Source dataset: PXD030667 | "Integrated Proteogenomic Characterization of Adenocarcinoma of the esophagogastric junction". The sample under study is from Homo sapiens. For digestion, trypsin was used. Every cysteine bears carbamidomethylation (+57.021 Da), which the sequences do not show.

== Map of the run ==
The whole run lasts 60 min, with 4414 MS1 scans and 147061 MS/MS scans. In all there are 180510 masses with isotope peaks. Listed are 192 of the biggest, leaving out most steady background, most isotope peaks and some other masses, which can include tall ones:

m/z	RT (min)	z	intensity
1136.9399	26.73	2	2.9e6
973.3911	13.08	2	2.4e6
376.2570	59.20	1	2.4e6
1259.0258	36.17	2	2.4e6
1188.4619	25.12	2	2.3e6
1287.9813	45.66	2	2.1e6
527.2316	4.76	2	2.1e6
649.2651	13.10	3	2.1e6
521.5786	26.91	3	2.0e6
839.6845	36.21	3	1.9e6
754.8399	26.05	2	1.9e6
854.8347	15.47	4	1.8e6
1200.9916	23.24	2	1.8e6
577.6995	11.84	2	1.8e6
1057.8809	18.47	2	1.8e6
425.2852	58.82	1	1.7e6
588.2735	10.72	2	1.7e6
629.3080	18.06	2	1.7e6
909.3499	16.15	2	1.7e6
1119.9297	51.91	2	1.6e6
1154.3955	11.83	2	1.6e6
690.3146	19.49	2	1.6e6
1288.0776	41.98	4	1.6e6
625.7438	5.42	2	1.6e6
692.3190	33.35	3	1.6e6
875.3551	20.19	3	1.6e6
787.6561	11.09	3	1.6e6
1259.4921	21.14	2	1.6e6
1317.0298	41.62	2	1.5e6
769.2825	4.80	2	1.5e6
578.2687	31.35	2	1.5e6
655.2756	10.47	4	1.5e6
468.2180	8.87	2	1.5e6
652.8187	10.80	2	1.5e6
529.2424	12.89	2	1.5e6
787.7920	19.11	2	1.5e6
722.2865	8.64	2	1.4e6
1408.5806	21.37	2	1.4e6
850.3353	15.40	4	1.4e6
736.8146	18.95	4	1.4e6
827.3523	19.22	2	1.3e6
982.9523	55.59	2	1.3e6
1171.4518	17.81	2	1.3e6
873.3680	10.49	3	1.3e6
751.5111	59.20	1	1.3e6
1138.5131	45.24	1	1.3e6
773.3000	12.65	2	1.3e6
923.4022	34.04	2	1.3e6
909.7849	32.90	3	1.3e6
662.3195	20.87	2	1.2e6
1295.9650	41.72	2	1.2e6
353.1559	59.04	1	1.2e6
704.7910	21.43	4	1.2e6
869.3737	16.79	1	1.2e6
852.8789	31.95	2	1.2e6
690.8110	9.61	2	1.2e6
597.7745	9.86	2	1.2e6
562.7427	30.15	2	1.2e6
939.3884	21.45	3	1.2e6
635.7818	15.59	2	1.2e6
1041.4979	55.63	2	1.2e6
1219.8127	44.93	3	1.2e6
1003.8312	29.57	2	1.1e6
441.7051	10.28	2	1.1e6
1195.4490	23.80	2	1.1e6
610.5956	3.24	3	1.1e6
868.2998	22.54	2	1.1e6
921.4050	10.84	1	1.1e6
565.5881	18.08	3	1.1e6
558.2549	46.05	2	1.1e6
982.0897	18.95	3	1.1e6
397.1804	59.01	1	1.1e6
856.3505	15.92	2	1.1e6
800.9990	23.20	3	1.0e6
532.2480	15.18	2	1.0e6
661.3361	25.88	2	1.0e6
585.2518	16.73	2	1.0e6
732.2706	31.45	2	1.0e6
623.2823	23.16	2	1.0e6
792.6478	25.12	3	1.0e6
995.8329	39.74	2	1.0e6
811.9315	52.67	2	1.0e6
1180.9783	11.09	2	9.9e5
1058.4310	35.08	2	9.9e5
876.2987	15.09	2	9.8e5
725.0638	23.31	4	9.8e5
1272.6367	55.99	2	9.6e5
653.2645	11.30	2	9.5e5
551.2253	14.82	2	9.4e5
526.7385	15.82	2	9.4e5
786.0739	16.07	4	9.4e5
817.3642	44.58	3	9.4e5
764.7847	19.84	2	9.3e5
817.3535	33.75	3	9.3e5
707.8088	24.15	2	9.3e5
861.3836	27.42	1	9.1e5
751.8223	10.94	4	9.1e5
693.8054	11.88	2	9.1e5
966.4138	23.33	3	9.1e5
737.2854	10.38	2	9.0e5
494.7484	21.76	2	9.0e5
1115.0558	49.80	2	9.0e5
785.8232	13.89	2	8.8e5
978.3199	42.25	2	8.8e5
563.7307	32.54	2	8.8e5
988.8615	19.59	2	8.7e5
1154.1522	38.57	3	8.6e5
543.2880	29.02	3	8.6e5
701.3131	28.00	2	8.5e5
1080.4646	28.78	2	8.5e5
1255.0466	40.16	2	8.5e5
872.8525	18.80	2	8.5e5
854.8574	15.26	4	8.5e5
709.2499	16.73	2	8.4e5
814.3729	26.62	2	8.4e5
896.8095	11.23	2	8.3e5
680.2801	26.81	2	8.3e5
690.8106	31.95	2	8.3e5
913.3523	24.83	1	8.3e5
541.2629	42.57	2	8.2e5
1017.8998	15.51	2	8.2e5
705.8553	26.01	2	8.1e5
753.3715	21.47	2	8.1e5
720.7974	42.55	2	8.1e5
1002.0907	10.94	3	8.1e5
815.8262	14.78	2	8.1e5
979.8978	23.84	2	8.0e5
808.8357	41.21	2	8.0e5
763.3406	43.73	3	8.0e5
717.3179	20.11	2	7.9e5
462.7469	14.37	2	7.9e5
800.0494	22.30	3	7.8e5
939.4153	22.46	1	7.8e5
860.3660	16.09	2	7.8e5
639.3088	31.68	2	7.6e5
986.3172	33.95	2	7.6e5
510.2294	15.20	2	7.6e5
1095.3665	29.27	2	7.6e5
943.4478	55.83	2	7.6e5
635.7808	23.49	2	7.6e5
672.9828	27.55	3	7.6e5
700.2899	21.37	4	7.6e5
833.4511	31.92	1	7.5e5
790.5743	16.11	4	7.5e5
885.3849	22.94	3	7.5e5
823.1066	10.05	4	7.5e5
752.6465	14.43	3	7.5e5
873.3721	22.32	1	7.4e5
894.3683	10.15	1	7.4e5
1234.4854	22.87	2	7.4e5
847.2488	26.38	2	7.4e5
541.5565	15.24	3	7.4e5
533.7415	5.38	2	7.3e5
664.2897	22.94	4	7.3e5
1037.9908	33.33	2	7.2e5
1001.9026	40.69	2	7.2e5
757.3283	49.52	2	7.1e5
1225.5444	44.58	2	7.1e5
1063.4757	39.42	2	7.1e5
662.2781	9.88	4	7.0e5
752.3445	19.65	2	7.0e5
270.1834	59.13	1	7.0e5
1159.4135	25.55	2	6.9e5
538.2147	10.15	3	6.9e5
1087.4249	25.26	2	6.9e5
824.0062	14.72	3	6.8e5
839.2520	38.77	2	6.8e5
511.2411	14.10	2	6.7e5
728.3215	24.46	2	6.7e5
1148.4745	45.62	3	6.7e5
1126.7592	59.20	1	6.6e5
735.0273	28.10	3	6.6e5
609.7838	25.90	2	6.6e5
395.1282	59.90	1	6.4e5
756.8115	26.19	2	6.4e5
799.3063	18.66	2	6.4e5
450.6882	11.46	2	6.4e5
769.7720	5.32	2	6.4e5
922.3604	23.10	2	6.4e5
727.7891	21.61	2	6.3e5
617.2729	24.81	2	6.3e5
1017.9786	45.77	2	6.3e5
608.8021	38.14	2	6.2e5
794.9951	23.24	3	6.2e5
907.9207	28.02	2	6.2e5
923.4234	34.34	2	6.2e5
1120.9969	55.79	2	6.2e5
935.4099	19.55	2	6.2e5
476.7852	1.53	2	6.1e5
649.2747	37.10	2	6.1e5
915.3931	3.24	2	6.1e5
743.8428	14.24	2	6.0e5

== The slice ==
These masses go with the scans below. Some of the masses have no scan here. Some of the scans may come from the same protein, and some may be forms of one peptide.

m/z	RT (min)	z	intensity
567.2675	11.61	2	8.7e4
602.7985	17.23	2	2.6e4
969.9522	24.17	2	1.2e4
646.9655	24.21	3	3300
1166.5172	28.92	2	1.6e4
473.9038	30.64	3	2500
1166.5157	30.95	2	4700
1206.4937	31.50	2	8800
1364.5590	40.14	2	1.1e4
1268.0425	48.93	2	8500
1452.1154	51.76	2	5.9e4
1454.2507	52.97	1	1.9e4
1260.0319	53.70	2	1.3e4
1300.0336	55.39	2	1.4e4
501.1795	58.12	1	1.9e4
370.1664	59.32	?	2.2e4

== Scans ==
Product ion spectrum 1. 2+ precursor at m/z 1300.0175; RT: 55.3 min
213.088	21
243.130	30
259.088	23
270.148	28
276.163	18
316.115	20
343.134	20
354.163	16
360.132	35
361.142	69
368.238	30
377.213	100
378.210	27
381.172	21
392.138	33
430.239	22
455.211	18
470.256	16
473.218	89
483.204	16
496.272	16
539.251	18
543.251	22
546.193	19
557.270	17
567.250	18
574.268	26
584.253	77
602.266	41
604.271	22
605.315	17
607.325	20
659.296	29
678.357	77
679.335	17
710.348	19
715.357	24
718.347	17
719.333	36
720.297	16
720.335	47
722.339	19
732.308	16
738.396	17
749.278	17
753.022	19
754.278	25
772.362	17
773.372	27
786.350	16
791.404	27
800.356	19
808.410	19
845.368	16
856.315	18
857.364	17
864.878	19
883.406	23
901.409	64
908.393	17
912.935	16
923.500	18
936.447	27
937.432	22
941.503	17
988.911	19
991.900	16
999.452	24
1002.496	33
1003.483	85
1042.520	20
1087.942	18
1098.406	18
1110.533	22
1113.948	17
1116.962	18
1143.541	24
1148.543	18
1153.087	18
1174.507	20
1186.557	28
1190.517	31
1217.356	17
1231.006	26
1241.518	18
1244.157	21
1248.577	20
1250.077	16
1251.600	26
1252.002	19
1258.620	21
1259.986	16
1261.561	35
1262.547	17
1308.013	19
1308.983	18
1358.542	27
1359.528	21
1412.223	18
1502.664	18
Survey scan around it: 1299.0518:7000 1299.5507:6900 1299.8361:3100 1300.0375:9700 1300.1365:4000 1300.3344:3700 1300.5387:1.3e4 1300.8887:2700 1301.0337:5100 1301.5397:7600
Assigned peaks: 276.16: y2 | 377.21: y3 | 607.33: y5 | 678.36: y6 | 936.45: y8 | 243.13: b2 | 473.22: b4 | 602.27: b5 | 715.36: b6 | 772.36: b7 | 901.41: b8 | 1143.54: b10 | 1358.54: y12-H3PO4 | 455.21: b4-H2O | 584.25: b5-H2O | 883.41: b8-H2O | 574.27: a5
Putative peptide: ELTEELGELEAS[Phospho]S[Phospho]DEEAMVTTR, very high, 99%

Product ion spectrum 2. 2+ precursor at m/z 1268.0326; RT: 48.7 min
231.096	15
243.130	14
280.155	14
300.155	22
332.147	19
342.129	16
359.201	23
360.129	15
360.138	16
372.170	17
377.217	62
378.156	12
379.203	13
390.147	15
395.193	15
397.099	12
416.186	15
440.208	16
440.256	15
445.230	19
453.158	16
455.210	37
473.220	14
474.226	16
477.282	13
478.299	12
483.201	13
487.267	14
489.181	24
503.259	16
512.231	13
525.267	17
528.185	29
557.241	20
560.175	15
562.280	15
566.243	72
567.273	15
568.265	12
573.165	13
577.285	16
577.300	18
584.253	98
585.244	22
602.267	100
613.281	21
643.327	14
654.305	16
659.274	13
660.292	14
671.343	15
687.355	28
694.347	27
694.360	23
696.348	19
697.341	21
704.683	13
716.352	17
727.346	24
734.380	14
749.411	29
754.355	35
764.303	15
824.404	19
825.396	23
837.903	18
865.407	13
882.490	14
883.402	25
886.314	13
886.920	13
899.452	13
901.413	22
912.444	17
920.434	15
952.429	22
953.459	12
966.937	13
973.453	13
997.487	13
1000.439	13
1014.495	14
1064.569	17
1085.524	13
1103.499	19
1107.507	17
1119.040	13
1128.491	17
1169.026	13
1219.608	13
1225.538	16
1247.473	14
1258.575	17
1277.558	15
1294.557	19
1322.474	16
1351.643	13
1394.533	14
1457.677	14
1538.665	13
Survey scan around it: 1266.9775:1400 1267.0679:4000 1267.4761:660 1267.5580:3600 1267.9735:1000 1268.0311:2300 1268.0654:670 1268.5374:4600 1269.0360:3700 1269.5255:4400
Assigned peaks: 377.22: y3 | 694.36: y6 | 952.43: y8 | 243.13: b2 | 473.22: b4 | 602.27: b5 | 901.41: b8 | 1014.50: b9 | 359.20: y3-H2O | 1294.56: y12-H3PO4 | 455.21: b4-H2O | 584.25: b5-H2O | 697.34: b6-H2O | 754.36: b7-H2O | 883.40: b8-H2O | 445.23: a4 | 300.16: internal-ELG | 342.13: internal-TEE-H2O | 360.14: internal-TEE
Putative peptide: ELTEELGELEASS[Phospho]DEEAM[Oxidation]VTTR, low, 45%; alternatively ELTEELGELEAS[Phospho]SDEEAM[Oxidation]VTTR, low, 40%

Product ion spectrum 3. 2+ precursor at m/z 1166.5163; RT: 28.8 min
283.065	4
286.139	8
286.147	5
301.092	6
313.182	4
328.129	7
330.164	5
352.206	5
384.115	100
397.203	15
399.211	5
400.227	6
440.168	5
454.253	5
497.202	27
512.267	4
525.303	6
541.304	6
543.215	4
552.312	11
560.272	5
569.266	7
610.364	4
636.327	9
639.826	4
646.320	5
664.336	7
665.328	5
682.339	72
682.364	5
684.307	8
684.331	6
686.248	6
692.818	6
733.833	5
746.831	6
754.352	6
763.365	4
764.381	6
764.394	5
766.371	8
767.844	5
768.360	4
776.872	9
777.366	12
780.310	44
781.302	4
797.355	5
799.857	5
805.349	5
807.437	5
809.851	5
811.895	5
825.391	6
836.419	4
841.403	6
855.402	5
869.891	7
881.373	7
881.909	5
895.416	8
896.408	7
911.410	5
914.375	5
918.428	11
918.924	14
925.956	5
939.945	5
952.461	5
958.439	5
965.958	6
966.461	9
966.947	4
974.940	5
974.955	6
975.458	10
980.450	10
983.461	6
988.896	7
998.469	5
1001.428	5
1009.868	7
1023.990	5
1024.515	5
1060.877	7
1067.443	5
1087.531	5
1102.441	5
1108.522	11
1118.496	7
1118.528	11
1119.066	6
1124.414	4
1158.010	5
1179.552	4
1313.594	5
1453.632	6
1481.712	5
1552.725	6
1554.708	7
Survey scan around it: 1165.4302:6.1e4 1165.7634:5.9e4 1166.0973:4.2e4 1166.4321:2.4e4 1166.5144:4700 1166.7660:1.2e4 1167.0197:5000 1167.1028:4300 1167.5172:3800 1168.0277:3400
Assigned peaks: 384.12: y3 | 497.20: y4 | 780.31: y7 | 881.37: y8 | 552.31: b6 | 1179.55: b12 | 1552.73: b16 | 776.87: b16(2+) | 825.39: b17(2+) | 918.43: b19(2+) | 974.96: b20(2+) | 286.14: y3-H3PO4 | 682.34: y7-H3PO4 | 768.36: b16-NH3(2+) | 965.96: b20-H2O(2+) | 966.46: b20-NH3(2+) | 1158.01: prec-NH3(2+) | 918.92: b19(2+) isotope | 975.46: b20(2+) isotope
Putative peptide: APAPSKPGESQESQGTPGELPST[Phospho], moderate, 65%; alternatively APAPSKPGESQESQGTPGELPS[Phospho]T, very low, 25%

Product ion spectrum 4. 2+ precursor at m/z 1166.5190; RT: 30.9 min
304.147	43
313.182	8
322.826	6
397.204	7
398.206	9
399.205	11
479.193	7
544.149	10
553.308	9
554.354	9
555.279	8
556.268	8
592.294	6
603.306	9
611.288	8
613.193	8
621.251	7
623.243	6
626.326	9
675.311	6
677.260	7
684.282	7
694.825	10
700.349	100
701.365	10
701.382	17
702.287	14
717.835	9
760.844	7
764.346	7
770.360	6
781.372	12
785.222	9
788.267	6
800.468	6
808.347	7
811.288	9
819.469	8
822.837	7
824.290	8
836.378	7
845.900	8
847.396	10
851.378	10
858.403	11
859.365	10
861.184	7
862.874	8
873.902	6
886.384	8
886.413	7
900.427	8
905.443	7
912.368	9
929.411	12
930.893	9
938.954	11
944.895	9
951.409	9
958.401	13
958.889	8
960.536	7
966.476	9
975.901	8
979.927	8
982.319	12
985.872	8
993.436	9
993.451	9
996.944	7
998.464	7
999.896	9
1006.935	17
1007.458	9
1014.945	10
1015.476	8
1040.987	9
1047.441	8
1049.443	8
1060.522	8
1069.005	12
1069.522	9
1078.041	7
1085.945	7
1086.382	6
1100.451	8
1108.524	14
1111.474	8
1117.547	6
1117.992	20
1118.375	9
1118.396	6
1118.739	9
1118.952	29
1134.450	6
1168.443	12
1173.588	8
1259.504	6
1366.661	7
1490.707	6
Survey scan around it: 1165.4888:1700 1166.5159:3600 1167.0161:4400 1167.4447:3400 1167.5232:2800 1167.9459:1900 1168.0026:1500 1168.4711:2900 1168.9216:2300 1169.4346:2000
Assigned peaks: 304.15: y3 | 603.31: y6 | 700.35: y7 | 858.40: y9 | 958.40: b19(2+) | 1014.95: b20(2+) | 905.44: b10-NH3 | 808.35: b16-NH3(2+) | 1117.55: prec-H3PO4(2+) | 397.20: internal-PGEL
Putative peptide: APAPSKPGESQES[Phospho]QGTPGELPST, very low, 25%; alternatively APAPSKPGES[Phospho]QESQGTPGELPST, very low, 25%; alternatively APAPSKPGESQESQGT[Phospho]PGELPST, very low, 5%; alternatively none of these, low, 45%

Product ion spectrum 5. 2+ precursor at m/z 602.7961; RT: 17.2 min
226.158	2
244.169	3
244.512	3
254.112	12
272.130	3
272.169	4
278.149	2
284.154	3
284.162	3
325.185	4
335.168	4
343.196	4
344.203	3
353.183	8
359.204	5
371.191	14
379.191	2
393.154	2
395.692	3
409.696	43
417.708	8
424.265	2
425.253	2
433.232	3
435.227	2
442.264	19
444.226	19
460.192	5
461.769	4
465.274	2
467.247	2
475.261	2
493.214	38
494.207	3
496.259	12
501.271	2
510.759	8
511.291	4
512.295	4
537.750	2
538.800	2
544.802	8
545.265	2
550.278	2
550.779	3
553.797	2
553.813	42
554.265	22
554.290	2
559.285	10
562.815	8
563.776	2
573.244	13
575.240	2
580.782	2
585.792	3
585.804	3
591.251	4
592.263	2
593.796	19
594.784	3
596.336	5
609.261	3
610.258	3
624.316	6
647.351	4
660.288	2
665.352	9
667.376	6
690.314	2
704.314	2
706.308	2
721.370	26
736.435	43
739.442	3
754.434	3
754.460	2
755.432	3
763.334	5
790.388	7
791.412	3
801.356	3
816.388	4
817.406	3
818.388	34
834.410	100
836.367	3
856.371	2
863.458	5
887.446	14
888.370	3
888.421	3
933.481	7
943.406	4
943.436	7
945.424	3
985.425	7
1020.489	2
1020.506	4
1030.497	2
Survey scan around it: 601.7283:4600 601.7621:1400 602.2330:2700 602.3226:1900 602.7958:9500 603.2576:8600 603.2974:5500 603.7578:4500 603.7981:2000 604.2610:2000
Assigned peaks: 442.26: y4 | 609.26: y5 | 834.41: y7 | 417.71: y7(2+) | 933.48: y8 | 467.25: y8(2+) | 1020.51: y9 | 510.76: y9(2+) | 559.29: y10(2+) | 371.19: b4 | 596.34: b6 | 763.33: b7 | 511.29: y5-H3PO4 | 591.25: y5-H2O | 736.44: y7-H3PO4 | 816.39: y7-H2O | 461.77: y9-H3PO4(2+) | 550.28: y10-H2O(2+) | 254.11: b3-H2O | 353.18: b4-H2O | 665.35: b7-H3PO4 | 863.46: b9-H3PO4 | 943.44: b9-H2O | 343.20: a4 | 553.81: prec-H3PO4(2+) | 593.80: prec-H2O(2+) | 284.16: internal-PSV | 393.15: internal-PKS[Phospho] | 550.78: y10-H2O(2+) isotope
Putative peptide: SPSVPKS[Phospho]PTPK, very high, 99%

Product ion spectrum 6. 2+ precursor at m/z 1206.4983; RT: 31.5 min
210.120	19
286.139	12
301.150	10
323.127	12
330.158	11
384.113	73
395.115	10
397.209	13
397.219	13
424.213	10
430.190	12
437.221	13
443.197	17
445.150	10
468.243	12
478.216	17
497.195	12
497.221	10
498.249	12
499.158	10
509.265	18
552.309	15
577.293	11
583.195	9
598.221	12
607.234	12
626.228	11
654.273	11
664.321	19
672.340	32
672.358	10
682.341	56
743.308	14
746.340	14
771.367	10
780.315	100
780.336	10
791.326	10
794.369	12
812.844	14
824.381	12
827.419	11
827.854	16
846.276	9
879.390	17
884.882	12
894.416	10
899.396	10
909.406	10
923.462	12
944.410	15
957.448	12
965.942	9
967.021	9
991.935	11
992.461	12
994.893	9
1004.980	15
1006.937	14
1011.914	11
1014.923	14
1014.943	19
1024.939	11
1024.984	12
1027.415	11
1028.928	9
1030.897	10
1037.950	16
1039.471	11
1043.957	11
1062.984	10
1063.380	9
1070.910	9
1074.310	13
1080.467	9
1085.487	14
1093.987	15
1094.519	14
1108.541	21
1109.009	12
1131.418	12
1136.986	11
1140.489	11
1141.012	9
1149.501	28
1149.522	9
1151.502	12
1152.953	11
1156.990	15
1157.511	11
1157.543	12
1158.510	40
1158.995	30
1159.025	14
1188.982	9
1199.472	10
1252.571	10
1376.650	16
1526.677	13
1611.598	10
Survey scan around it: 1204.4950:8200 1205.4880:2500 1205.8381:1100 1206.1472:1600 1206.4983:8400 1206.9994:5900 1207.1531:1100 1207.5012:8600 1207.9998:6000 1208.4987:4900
Assigned peaks: 384.11: y3 | 497.20: y4 | 626.23: y5 | 780.32: y7 | 994.89: y18(2+) | 424.21: b5 | 552.31: b6 | 1014.94: b20(2+) | 286.14: y3-H3PO4 | 682.34: y7-H3PO4 | 1037.95: y20-H3PO4(2+) | 1376.65: b14-H3PO4 | 884.88: b18-H2O(2+) | 909.41: b19-H3PO4(2+) | 965.94: b20-H3PO4(2+) | 1157.51: prec-H3PO4(2+)
Putative peptide: APAPSKPGESQES[Phospho]QGTPGELPST[Phospho], low, 45%; alternatively APAPSKPGES[Phospho]QESQGTPGELPST[Phospho], very low, 20%; alternatively APAPSKPGESQES[Phospho]QGTPGELPS[Phospho]T, very low, 15%; alternatively APAPSKPGES[Phospho]QESQGTPGELPS[Phospho]T, very low, 5%; alternatively none of these, very low, 15%

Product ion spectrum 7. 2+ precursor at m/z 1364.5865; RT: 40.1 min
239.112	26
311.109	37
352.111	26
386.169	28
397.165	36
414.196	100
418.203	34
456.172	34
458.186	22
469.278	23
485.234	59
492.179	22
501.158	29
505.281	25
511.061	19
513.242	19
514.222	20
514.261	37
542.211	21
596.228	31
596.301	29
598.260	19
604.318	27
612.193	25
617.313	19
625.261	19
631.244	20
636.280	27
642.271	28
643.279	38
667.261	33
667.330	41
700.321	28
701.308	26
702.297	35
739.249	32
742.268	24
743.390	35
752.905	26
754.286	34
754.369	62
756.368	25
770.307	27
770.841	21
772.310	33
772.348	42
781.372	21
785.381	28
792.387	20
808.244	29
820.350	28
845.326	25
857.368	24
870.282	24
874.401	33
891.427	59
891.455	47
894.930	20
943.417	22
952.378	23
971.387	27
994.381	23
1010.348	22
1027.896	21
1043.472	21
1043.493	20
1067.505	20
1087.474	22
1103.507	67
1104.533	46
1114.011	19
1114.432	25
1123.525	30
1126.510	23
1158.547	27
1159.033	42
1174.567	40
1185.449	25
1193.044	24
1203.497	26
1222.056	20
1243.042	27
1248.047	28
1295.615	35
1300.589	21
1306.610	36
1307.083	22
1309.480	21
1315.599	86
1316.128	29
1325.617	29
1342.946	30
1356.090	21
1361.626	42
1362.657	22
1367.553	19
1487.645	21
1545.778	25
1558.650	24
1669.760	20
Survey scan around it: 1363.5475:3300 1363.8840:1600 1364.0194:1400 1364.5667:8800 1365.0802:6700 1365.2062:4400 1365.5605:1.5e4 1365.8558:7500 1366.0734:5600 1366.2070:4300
Assigned peaks: 667.33: y5 | 754.37: y6 | 891.43: y7 | 1103.51: y9 | 1174.57: y10 | 1158.55: y22(2+) | 612.19: b6 | 870.28: b8 | 874.40: y7-NH3 | 1114.01: y21-H2O(2+) | 1193.04: y23-H3PO4(2+) | 386.17: b5-H3PO4 | 514.22: b6-H3PO4 | 643.28: b7-H3PO4 | 772.31: b8-H3PO4 | 1010.35: b10-H2O | 1315.60: prec-H3PO4(2+) | 1356.09: prec-NH3(2+) | 458.19: internal-AQEE
Putative peptide: TGSS[Phospho]AQEEASGVALGEAPDHSYESLR, low, 50%; alternatively T[Phospho]GSSAQEEASGVALGEAPDHSYESLR, very low, 25%; alternatively TGS[Phospho]SAQEEASGVALGEAPDHSYESLR, very low, 15%

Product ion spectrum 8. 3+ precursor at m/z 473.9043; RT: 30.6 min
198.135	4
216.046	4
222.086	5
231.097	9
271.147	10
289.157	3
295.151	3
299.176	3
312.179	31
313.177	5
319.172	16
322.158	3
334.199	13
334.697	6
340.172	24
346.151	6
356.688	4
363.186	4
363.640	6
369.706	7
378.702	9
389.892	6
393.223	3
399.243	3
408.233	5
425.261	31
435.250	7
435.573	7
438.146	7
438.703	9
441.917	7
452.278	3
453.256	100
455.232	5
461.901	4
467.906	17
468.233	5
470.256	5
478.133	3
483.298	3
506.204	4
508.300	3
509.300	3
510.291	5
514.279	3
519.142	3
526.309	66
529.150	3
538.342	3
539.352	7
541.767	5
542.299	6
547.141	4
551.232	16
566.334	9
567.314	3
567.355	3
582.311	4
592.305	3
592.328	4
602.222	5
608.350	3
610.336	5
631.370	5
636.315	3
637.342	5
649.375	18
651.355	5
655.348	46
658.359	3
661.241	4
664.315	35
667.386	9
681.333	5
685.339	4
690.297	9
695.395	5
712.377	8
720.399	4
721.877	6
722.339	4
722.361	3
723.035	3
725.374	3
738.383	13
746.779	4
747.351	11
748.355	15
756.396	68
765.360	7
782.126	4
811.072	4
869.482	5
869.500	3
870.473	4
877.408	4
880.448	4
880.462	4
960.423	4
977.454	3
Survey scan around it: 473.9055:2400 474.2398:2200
Assigned peaks: 312.18: y2 | 425.26: y3 | 526.31: y4 | 655.35: y5 | 756.40: y6 | 378.70: y6(2+) | 869.48: y7 | 435.25: y7(2+) | 271.15: b2 | 438.15: b3 | 551.23: b4 | 664.32: b5 | 765.36: b6 | 295.15: y2-NH3 | 408.23: y3-NH3 | 508.30: y4-H2O | 637.34: y5-H2O | 319.17: y5-H2O(2+) | 738.38: y6-H2O | 340.17: b3-H3PO4 | 453.26: b4-H3PO4 | 566.33: b5-H3PO4 | 667.39: b6-H3PO4 | 747.35: b6-H2O | 334.20: b6-H3PO4(2+) | 438.70: b7-H2O(2+) | 977.45: b8-H2O | 467.91: prec-H2O(3+) | 468.23: prec-NH3(3+) | 231.10: internal-TE
Putative peptide: RNS[Phospho]ILTETLHR, very high, 99%

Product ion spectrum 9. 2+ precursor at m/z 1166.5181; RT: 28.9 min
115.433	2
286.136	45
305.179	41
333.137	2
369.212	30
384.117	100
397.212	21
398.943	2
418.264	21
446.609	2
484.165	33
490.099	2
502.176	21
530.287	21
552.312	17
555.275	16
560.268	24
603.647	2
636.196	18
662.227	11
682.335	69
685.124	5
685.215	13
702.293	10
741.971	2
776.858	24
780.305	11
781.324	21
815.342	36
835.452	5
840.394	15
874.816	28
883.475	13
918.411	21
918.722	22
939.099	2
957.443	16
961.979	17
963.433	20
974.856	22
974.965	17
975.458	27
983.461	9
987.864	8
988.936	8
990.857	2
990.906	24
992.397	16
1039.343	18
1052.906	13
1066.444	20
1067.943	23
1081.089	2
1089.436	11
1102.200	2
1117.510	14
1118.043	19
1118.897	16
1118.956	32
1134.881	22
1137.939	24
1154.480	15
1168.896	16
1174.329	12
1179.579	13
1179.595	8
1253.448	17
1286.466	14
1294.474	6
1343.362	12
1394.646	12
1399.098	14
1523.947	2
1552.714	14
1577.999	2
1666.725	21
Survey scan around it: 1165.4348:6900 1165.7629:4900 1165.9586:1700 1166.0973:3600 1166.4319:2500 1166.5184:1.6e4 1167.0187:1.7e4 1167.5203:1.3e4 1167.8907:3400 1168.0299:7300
Assigned peaks: 384.12: y3 | 780.31: y7 | 1066.44: y10 | 552.31: b6 | 1179.58: b12 | 1394.65: b14 | 1552.71: b16 | 776.86: b16(2+) | 918.41: b19(2+) | 974.97: b20(2+) | 286.14: y3-H3PO4 | 682.34: y7-H3PO4 | 840.39: y9-H3PO4 | 1117.51: prec-H3PO4(2+)
Putative peptide: APAPSKPGESQESQGTPGELPS[Phospho]T, low, 60%; alternatively APAPSKPGESQESQGTPGELPST[Phospho], very low, 25%

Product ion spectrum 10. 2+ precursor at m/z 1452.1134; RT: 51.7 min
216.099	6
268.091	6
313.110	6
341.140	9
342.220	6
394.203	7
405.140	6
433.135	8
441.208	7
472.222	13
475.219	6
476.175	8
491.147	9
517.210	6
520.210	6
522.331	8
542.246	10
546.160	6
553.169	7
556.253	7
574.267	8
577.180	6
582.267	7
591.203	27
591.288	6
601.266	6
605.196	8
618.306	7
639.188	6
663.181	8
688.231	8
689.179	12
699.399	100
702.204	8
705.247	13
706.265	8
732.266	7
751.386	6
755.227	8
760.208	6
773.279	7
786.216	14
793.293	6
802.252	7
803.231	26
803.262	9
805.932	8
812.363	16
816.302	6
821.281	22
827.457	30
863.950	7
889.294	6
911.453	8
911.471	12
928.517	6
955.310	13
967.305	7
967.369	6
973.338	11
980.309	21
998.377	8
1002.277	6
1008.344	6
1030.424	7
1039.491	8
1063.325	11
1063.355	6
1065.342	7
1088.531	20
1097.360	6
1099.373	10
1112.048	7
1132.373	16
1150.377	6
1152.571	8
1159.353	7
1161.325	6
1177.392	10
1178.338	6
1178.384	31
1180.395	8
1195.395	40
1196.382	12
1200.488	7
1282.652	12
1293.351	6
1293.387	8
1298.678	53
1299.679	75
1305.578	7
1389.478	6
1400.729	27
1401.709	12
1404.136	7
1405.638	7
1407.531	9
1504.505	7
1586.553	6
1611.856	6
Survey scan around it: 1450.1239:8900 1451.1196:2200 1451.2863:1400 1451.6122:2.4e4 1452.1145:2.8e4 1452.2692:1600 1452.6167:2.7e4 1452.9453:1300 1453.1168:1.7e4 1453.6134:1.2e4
Assigned peaks: 699.40: y6 | 827.46: y7 | 928.52: y8 | 1088.53: y9 | 1298.68: y11 | 689.18: b6 | 803.23: b7 | 1293.39: b11 | 911.47: y8-NH3 | 313.11: b4-H3PO4 | 476.18: b5-H3PO4 | 591.20: b6-H3PO4 | 705.25: b7-H3PO4 | 980.31: b9-H3PO4 | 1161.33: b10-H2O | 1195.40: b11-H3PO4 | 1586.55: b14-H2O | 472.22: internal-TPLC | 522.33: internal-PITPL | 1299.68: y11 isotope
Putative peptide: AS[Phospho]GDYDNDCTNPITPLCTQPDQVIK picked at isotope +1, high, 85%; alternatively ASGDYDNDCTNPIT[Phospho]PLCTQPDQVIK picked at isotope +1, very low, 5%

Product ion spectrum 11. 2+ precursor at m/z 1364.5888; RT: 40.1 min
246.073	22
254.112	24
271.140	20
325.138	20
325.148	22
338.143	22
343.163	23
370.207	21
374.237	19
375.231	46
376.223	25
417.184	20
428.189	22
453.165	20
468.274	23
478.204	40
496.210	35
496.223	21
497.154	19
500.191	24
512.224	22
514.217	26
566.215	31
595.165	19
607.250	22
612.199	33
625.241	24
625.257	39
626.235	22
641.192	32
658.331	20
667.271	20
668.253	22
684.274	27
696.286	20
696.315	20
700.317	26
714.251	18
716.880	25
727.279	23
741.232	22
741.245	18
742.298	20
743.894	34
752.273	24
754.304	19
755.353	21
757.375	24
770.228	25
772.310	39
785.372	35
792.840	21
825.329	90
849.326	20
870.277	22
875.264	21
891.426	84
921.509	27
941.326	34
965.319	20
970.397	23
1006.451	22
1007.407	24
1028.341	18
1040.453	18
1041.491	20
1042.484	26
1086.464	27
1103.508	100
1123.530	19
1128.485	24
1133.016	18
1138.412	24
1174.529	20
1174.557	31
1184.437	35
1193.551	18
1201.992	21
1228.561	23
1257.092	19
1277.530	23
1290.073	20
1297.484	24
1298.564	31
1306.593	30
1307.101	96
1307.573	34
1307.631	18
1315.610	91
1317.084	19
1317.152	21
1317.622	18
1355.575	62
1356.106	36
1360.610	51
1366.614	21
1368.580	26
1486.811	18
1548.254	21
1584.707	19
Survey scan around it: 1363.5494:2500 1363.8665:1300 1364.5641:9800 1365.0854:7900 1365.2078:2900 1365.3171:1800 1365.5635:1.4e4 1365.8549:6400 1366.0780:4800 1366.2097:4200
Assigned peaks: 375.23: y3 | 891.43: y7 | 1006.45: y8 | 1103.51: y9 | 1174.56: y10 | 1360.61: y12 | 612.20: b6 | 741.25: b7 | 870.28: b8 | 941.33: b9 | 1028.34: b10 | 1184.44: b12 | 1368.58: b14 | 1277.53: b25(2+) | 1193.55: y23-NH3(2+) | 514.22: b6-H3PO4 | 595.17: b6-NH3 | 772.31: b8-H3PO4 | 1086.46: b12-H3PO4 | 1128.49: b23-H3PO4(2+) | 1228.56: b25-H3PO4(2+) | 1315.61: prec-H3PO4(2+) | 1355.58: prec-H2O(2+)
Putative peptide: T[Phospho]GSSAQEEASGVALGEAPDHSYESLR, moderate, 65%; alternatively TGSS[Phospho]AQEEASGVALGEAPDHSYESLR, very low, 15%; alternatively TGS[Phospho]SAQEEASGVALGEAPDHSYESLR, very low, 15%

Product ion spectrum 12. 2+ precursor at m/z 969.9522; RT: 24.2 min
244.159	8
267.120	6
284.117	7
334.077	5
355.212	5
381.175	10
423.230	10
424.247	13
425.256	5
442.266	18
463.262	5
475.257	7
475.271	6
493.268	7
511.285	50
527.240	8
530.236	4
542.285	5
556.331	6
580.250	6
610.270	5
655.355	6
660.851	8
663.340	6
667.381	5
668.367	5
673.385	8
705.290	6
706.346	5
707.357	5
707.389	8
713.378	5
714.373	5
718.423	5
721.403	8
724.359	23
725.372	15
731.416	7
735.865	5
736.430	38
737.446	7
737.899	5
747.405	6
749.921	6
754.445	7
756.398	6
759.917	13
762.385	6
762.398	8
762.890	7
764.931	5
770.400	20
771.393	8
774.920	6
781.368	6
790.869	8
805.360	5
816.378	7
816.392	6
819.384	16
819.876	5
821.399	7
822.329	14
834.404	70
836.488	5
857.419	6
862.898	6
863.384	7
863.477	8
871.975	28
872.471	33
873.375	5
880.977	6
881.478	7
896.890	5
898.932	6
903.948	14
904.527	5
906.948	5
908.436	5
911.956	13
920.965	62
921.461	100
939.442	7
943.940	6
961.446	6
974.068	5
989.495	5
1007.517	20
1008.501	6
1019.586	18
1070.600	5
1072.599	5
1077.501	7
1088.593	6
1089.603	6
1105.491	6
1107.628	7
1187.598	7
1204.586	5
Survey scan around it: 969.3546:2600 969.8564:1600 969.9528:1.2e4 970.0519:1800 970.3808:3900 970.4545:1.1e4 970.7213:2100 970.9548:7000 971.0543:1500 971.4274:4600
Compared with scan 5, this peptide measures about 734.31 Da heavier. Recurring here: scan 5's y4 and y7. Moved by the same mass: that scan's b4 to 1105.49 (b10 here).
Assigned peaks: 244.16: y2 | 442.27: y4 | 834.40: y7 | 819.38: y14(2+) | 862.90: y15(2+) | 527.24: b5 | 822.33: b7 | 1105.49: b10 | 896.89: b16(2+) | 424.25: y4-H2O | 511.29: y5-H3PO4 | 736.43: y7-H3PO4 | 816.39: y7-H2O | 1019.59: y10-H3PO4 | 770.40: y14-H3PO4(2+) | 284.12: b3-H2O | 381.18: b4-H2O | 724.36: b7-H3PO4 | 821.40: b8-H3PO4 | 908.44: b9-H3PO4 | 1007.52: b10-H3PO4 | 920.97: prec-H3PO4(2+) | 961.45: prec-NH3(2+) | 705.29: internal-PQKS[Phospho]PS | 921.46: prec-H3PO4(2+) isotope
Putative peptide: [Acetyl]-ATSPQKS[Phospho]PSVPKS[Phospho]PTPK, high, 95%

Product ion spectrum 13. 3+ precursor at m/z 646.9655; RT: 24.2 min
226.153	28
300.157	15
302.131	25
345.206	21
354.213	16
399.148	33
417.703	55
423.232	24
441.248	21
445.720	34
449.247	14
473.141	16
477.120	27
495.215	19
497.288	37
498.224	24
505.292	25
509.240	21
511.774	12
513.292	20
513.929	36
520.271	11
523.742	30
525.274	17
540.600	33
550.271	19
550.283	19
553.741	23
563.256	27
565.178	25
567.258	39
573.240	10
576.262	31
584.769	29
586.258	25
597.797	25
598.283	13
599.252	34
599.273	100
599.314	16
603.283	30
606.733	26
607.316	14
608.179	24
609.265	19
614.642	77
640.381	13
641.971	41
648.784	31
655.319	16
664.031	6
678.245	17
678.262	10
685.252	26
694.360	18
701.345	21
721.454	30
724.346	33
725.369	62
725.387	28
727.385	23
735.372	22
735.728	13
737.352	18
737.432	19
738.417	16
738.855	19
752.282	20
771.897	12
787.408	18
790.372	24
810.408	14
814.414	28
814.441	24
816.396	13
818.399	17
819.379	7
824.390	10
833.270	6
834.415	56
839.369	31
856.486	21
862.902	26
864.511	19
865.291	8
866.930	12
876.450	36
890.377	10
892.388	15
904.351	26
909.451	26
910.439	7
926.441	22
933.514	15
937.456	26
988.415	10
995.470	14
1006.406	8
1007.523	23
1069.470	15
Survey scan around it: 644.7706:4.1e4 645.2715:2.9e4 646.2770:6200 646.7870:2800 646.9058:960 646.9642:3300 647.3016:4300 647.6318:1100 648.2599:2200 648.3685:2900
Assigned peaks: 345.21: y3 | 609.27: y5 | 737.35: y6 | 834.42: y7 | 417.70: y7(2+) | 819.38: y14(2+) | 862.90: y15(2+) | 302.13: b3 | 1006.41: b9 | 226.15: y2-H2O | 816.40: y7-H2O | 550.28: y10-H2O(2+) | 509.24: b5-H2O | 724.35: b7-H3PO4 | 988.42: b9-H2O | 1007.52: b10-H3PO4 | 839.37: b15-H2O(2+)
Putative peptide: [Acetyl]-ATSPQKS[Phospho]PSVPKS[Phospho]PTPK, very low, 30%; alternatively [Acetyl]-ATSPQKSPS[Phospho]VPKS[Phospho]PTPK, very low, 30%; alternatively [Acetyl]-ATSPQKS[Phospho]PSVPKSPT[Phospho]PK, very low, 15%; alternatively [Acetyl]-ATSPQKSPS[Phospho]VPKSPT[Phospho]PK, very low, 10%

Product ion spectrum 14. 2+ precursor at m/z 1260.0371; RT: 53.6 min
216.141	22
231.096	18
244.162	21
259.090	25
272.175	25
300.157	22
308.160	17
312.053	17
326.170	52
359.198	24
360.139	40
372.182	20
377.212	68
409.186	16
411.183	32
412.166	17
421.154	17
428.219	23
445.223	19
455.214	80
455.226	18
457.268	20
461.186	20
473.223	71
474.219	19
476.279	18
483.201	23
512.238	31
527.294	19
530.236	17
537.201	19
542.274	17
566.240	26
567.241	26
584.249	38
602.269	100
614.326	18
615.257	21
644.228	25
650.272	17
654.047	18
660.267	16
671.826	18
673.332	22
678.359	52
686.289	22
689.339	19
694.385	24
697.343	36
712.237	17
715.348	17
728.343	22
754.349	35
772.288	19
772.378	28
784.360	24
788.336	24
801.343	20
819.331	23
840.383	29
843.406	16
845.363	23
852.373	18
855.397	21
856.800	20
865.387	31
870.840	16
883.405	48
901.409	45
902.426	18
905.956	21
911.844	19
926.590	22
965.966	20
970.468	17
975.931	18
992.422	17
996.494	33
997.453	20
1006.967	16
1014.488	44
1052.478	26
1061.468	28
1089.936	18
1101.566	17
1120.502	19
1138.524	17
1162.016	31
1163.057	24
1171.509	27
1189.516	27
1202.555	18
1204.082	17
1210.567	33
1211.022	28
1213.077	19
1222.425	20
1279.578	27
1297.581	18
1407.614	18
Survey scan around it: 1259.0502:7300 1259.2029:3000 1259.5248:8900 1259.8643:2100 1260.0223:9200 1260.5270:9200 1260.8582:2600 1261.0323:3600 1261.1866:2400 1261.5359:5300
Compared with scan 1, this peptide measures about 79.96 Da lighter. Shared peaks include scan 1's b4, b5, b6, b7, b8, y3 and y6.
Assigned peaks: 377.21: y3 | 476.28: y4 | 678.36: y6 | 473.22: b4 | 602.27: b5 | 715.35: b6 | 772.38: b7 | 901.41: b8 | 1014.49: b9 | 359.20: y3-H2O | 1120.50: y10-H3PO4 | 1407.61: y13-H3PO4 | 326.17: b3-H2O | 455.21: b4-H2O | 584.25: b5-H2O | 697.34: b6-H2O | 754.35: b7-H2O | 883.41: b8-H2O | 996.49: b9-H2O | 300.16: internal-ELG | 360.14: internal-TEE
Putative peptide: ELTEELGELEASS[Phospho]DEEAMVTTR, moderate, 70%; alternatively ELTEELGELEAS[Phospho]SDEEAMVTTR, very low, 20%

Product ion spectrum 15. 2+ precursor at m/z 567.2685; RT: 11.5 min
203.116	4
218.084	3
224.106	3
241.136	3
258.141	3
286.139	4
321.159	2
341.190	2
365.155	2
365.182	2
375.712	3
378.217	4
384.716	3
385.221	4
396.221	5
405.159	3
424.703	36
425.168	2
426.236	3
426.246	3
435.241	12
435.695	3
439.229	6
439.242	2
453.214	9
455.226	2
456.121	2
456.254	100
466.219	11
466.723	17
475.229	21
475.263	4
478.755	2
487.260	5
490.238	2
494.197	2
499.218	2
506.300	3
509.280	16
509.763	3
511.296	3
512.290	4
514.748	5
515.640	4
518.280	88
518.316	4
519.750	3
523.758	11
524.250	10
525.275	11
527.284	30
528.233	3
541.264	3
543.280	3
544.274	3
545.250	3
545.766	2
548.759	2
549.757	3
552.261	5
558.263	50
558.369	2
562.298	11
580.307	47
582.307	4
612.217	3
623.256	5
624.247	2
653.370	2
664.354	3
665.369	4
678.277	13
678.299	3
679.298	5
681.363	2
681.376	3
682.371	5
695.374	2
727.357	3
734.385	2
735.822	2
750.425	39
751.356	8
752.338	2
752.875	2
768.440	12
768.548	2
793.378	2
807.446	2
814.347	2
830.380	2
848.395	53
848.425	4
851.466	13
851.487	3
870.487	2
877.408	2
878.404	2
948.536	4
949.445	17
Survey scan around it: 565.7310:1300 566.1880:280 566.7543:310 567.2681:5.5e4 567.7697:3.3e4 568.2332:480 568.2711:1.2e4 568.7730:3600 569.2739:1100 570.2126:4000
Assigned peaks: 456.25: y4 | 623.26: y5 | 751.36: y6 | 848.40: y7 | 424.70: y7(2+) | 949.45: y8 | 475.23: y8(2+) | 523.76: y9(2+) | 286.14: b3 | 511.30: b5 | 678.28: b6 | 341.19: y3-H2O | 439.23: y4-NH3 | 525.28: y5-H3PO4 | 653.37: y6-H3PO4 | 750.43: y7-H3PO4 | 830.38: y7-H2O | 375.71: y7-H3PO4(2+) | 851.47: y8-H3PO4 | 426.24: y8-H3PO4(2+) | 466.22: y8-H2O(2+) | 466.72: y8-NH3(2+) | 948.54: y9-H3PO4 | 514.75: y9-H2O(2+) | 365.18: b4-H2O | 580.31: b6-H3PO4 | 258.14: a3 | 518.28: prec-H3PO4(2+) | 558.26: prec-H2O(2+) | 494.20: internal-TPKS[Phospho]
Putative peptide: SPTPKS[Phospho]PPSR, very high, 99%

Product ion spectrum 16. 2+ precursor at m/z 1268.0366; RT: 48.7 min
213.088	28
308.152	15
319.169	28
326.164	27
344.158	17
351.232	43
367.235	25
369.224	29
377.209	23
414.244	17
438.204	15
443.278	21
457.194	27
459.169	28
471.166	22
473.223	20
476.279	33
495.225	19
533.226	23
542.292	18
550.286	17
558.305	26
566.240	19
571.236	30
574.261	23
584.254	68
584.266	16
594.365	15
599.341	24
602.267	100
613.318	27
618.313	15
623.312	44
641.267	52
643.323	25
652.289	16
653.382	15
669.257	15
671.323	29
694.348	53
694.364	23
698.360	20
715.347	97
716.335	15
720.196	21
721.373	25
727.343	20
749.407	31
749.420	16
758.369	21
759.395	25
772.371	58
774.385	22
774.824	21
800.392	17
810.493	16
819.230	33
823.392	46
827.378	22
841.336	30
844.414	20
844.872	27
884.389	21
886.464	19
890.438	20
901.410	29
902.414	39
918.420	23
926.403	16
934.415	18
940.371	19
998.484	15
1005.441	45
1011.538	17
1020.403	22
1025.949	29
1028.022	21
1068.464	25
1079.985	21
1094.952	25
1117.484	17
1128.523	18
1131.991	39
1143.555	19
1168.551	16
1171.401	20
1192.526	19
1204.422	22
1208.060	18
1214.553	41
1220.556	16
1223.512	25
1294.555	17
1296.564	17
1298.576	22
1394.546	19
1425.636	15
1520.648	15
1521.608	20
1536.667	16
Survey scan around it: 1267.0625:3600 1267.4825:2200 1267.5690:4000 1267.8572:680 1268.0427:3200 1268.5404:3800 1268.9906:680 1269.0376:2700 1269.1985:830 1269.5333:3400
Against scan 1, this peptide measures about 63.96 Da lighter. Recurring here: scan 1's b4, b5, b6, b7, b8, b10 and y3.
Assigned peaks: 377.21: y3 | 476.28: y4 | 623.31: y5 | 694.35: y6 | 823.39: y7 | 1521.61: y13 | 473.22: b4 | 602.27: b5 | 715.35: b6 | 772.37: b7 | 901.41: b8 | 1143.56: b10 | 1214.55: b11 | 759.40: y7-CH4SO | 934.42: y8-H2O | 1223.51: y11-H3PO4 | 1294.56: y12-H3PO4 | 1536.67: y14-H3PO4 | 918.42: y17-H3PO4(2+) | 326.16: b3-H2O | 584.25: b5-H2O
Putative peptide: ELTEELGELEASS[Phospho]DEEAM[Oxidation]VTTR, low, 55%; alternatively ELTEELGELEAS[Phospho]SDEEAM[Oxidation]VTTR, low, 45%

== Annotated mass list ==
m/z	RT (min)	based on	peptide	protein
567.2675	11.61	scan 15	SPTPKS[Phospho]PPSR	PARVA
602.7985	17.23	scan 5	SPSVPKS[Phospho]PTPK	PARVA
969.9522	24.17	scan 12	[Acetyl]-ATSPQKS[Phospho]PSVPKS[Phospho]PTPK	PARVA
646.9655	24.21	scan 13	[Acetyl]-ATSPQKS[Phospho]PSVPKS[Phospho]PTPK (site uncertain)	PARVA
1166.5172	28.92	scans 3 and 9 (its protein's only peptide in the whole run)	APAPSKPGESQESQGTPGELPST[Phospho] (site uncertain)	GPR157 (rests on one peptide)
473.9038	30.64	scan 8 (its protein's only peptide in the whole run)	RNS[Phospho]ILTETLHR	CFTR (rests on one peptide)
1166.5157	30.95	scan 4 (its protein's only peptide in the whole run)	APAPSKPGESQES[Phospho]QGTPGELPST (only a guess)	GPR157, if the peptide is right (rests on one peptide)
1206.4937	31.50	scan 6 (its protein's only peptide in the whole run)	APAPSKPGESQES[Phospho]QGTPGELPST[Phospho] (site uncertain)	GPR157 (rests on one peptide)
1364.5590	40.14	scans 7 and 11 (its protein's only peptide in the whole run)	T[Phospho]GSSAQEEASGVALGEAPDHSYESLR (site uncertain)	ECH1 (rests on one peptide)
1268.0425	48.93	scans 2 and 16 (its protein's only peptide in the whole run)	ELTEELGELEASS[Phospho]DEEAM[Oxidation]VTTR (site uncertain)	ANK2 (rests on one peptide)
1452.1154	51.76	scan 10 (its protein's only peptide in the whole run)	AS[Phospho]GDYDNDCTNPITPLCTQPDQVIK picked at isotope +1 (site uncertain)	WDR48 (rests on one peptide)
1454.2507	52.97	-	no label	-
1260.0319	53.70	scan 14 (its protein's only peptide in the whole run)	ELTEELGELEASS[Phospho]DEEAMVTTR (site uncertain)	ANK2 (rests on one peptide)
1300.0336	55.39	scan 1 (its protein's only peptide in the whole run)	ELTEELGELEAS[Phospho]S[Phospho]DEEAMVTTR	ANK2 (rests on one peptide)
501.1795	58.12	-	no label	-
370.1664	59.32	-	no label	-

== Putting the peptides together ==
- Scans 5, 12, 13 and 15: 3 peptides of Alpha-parvin (PARVA, Q9NVD7). These scans cover residues 2-23 of its 372 residues.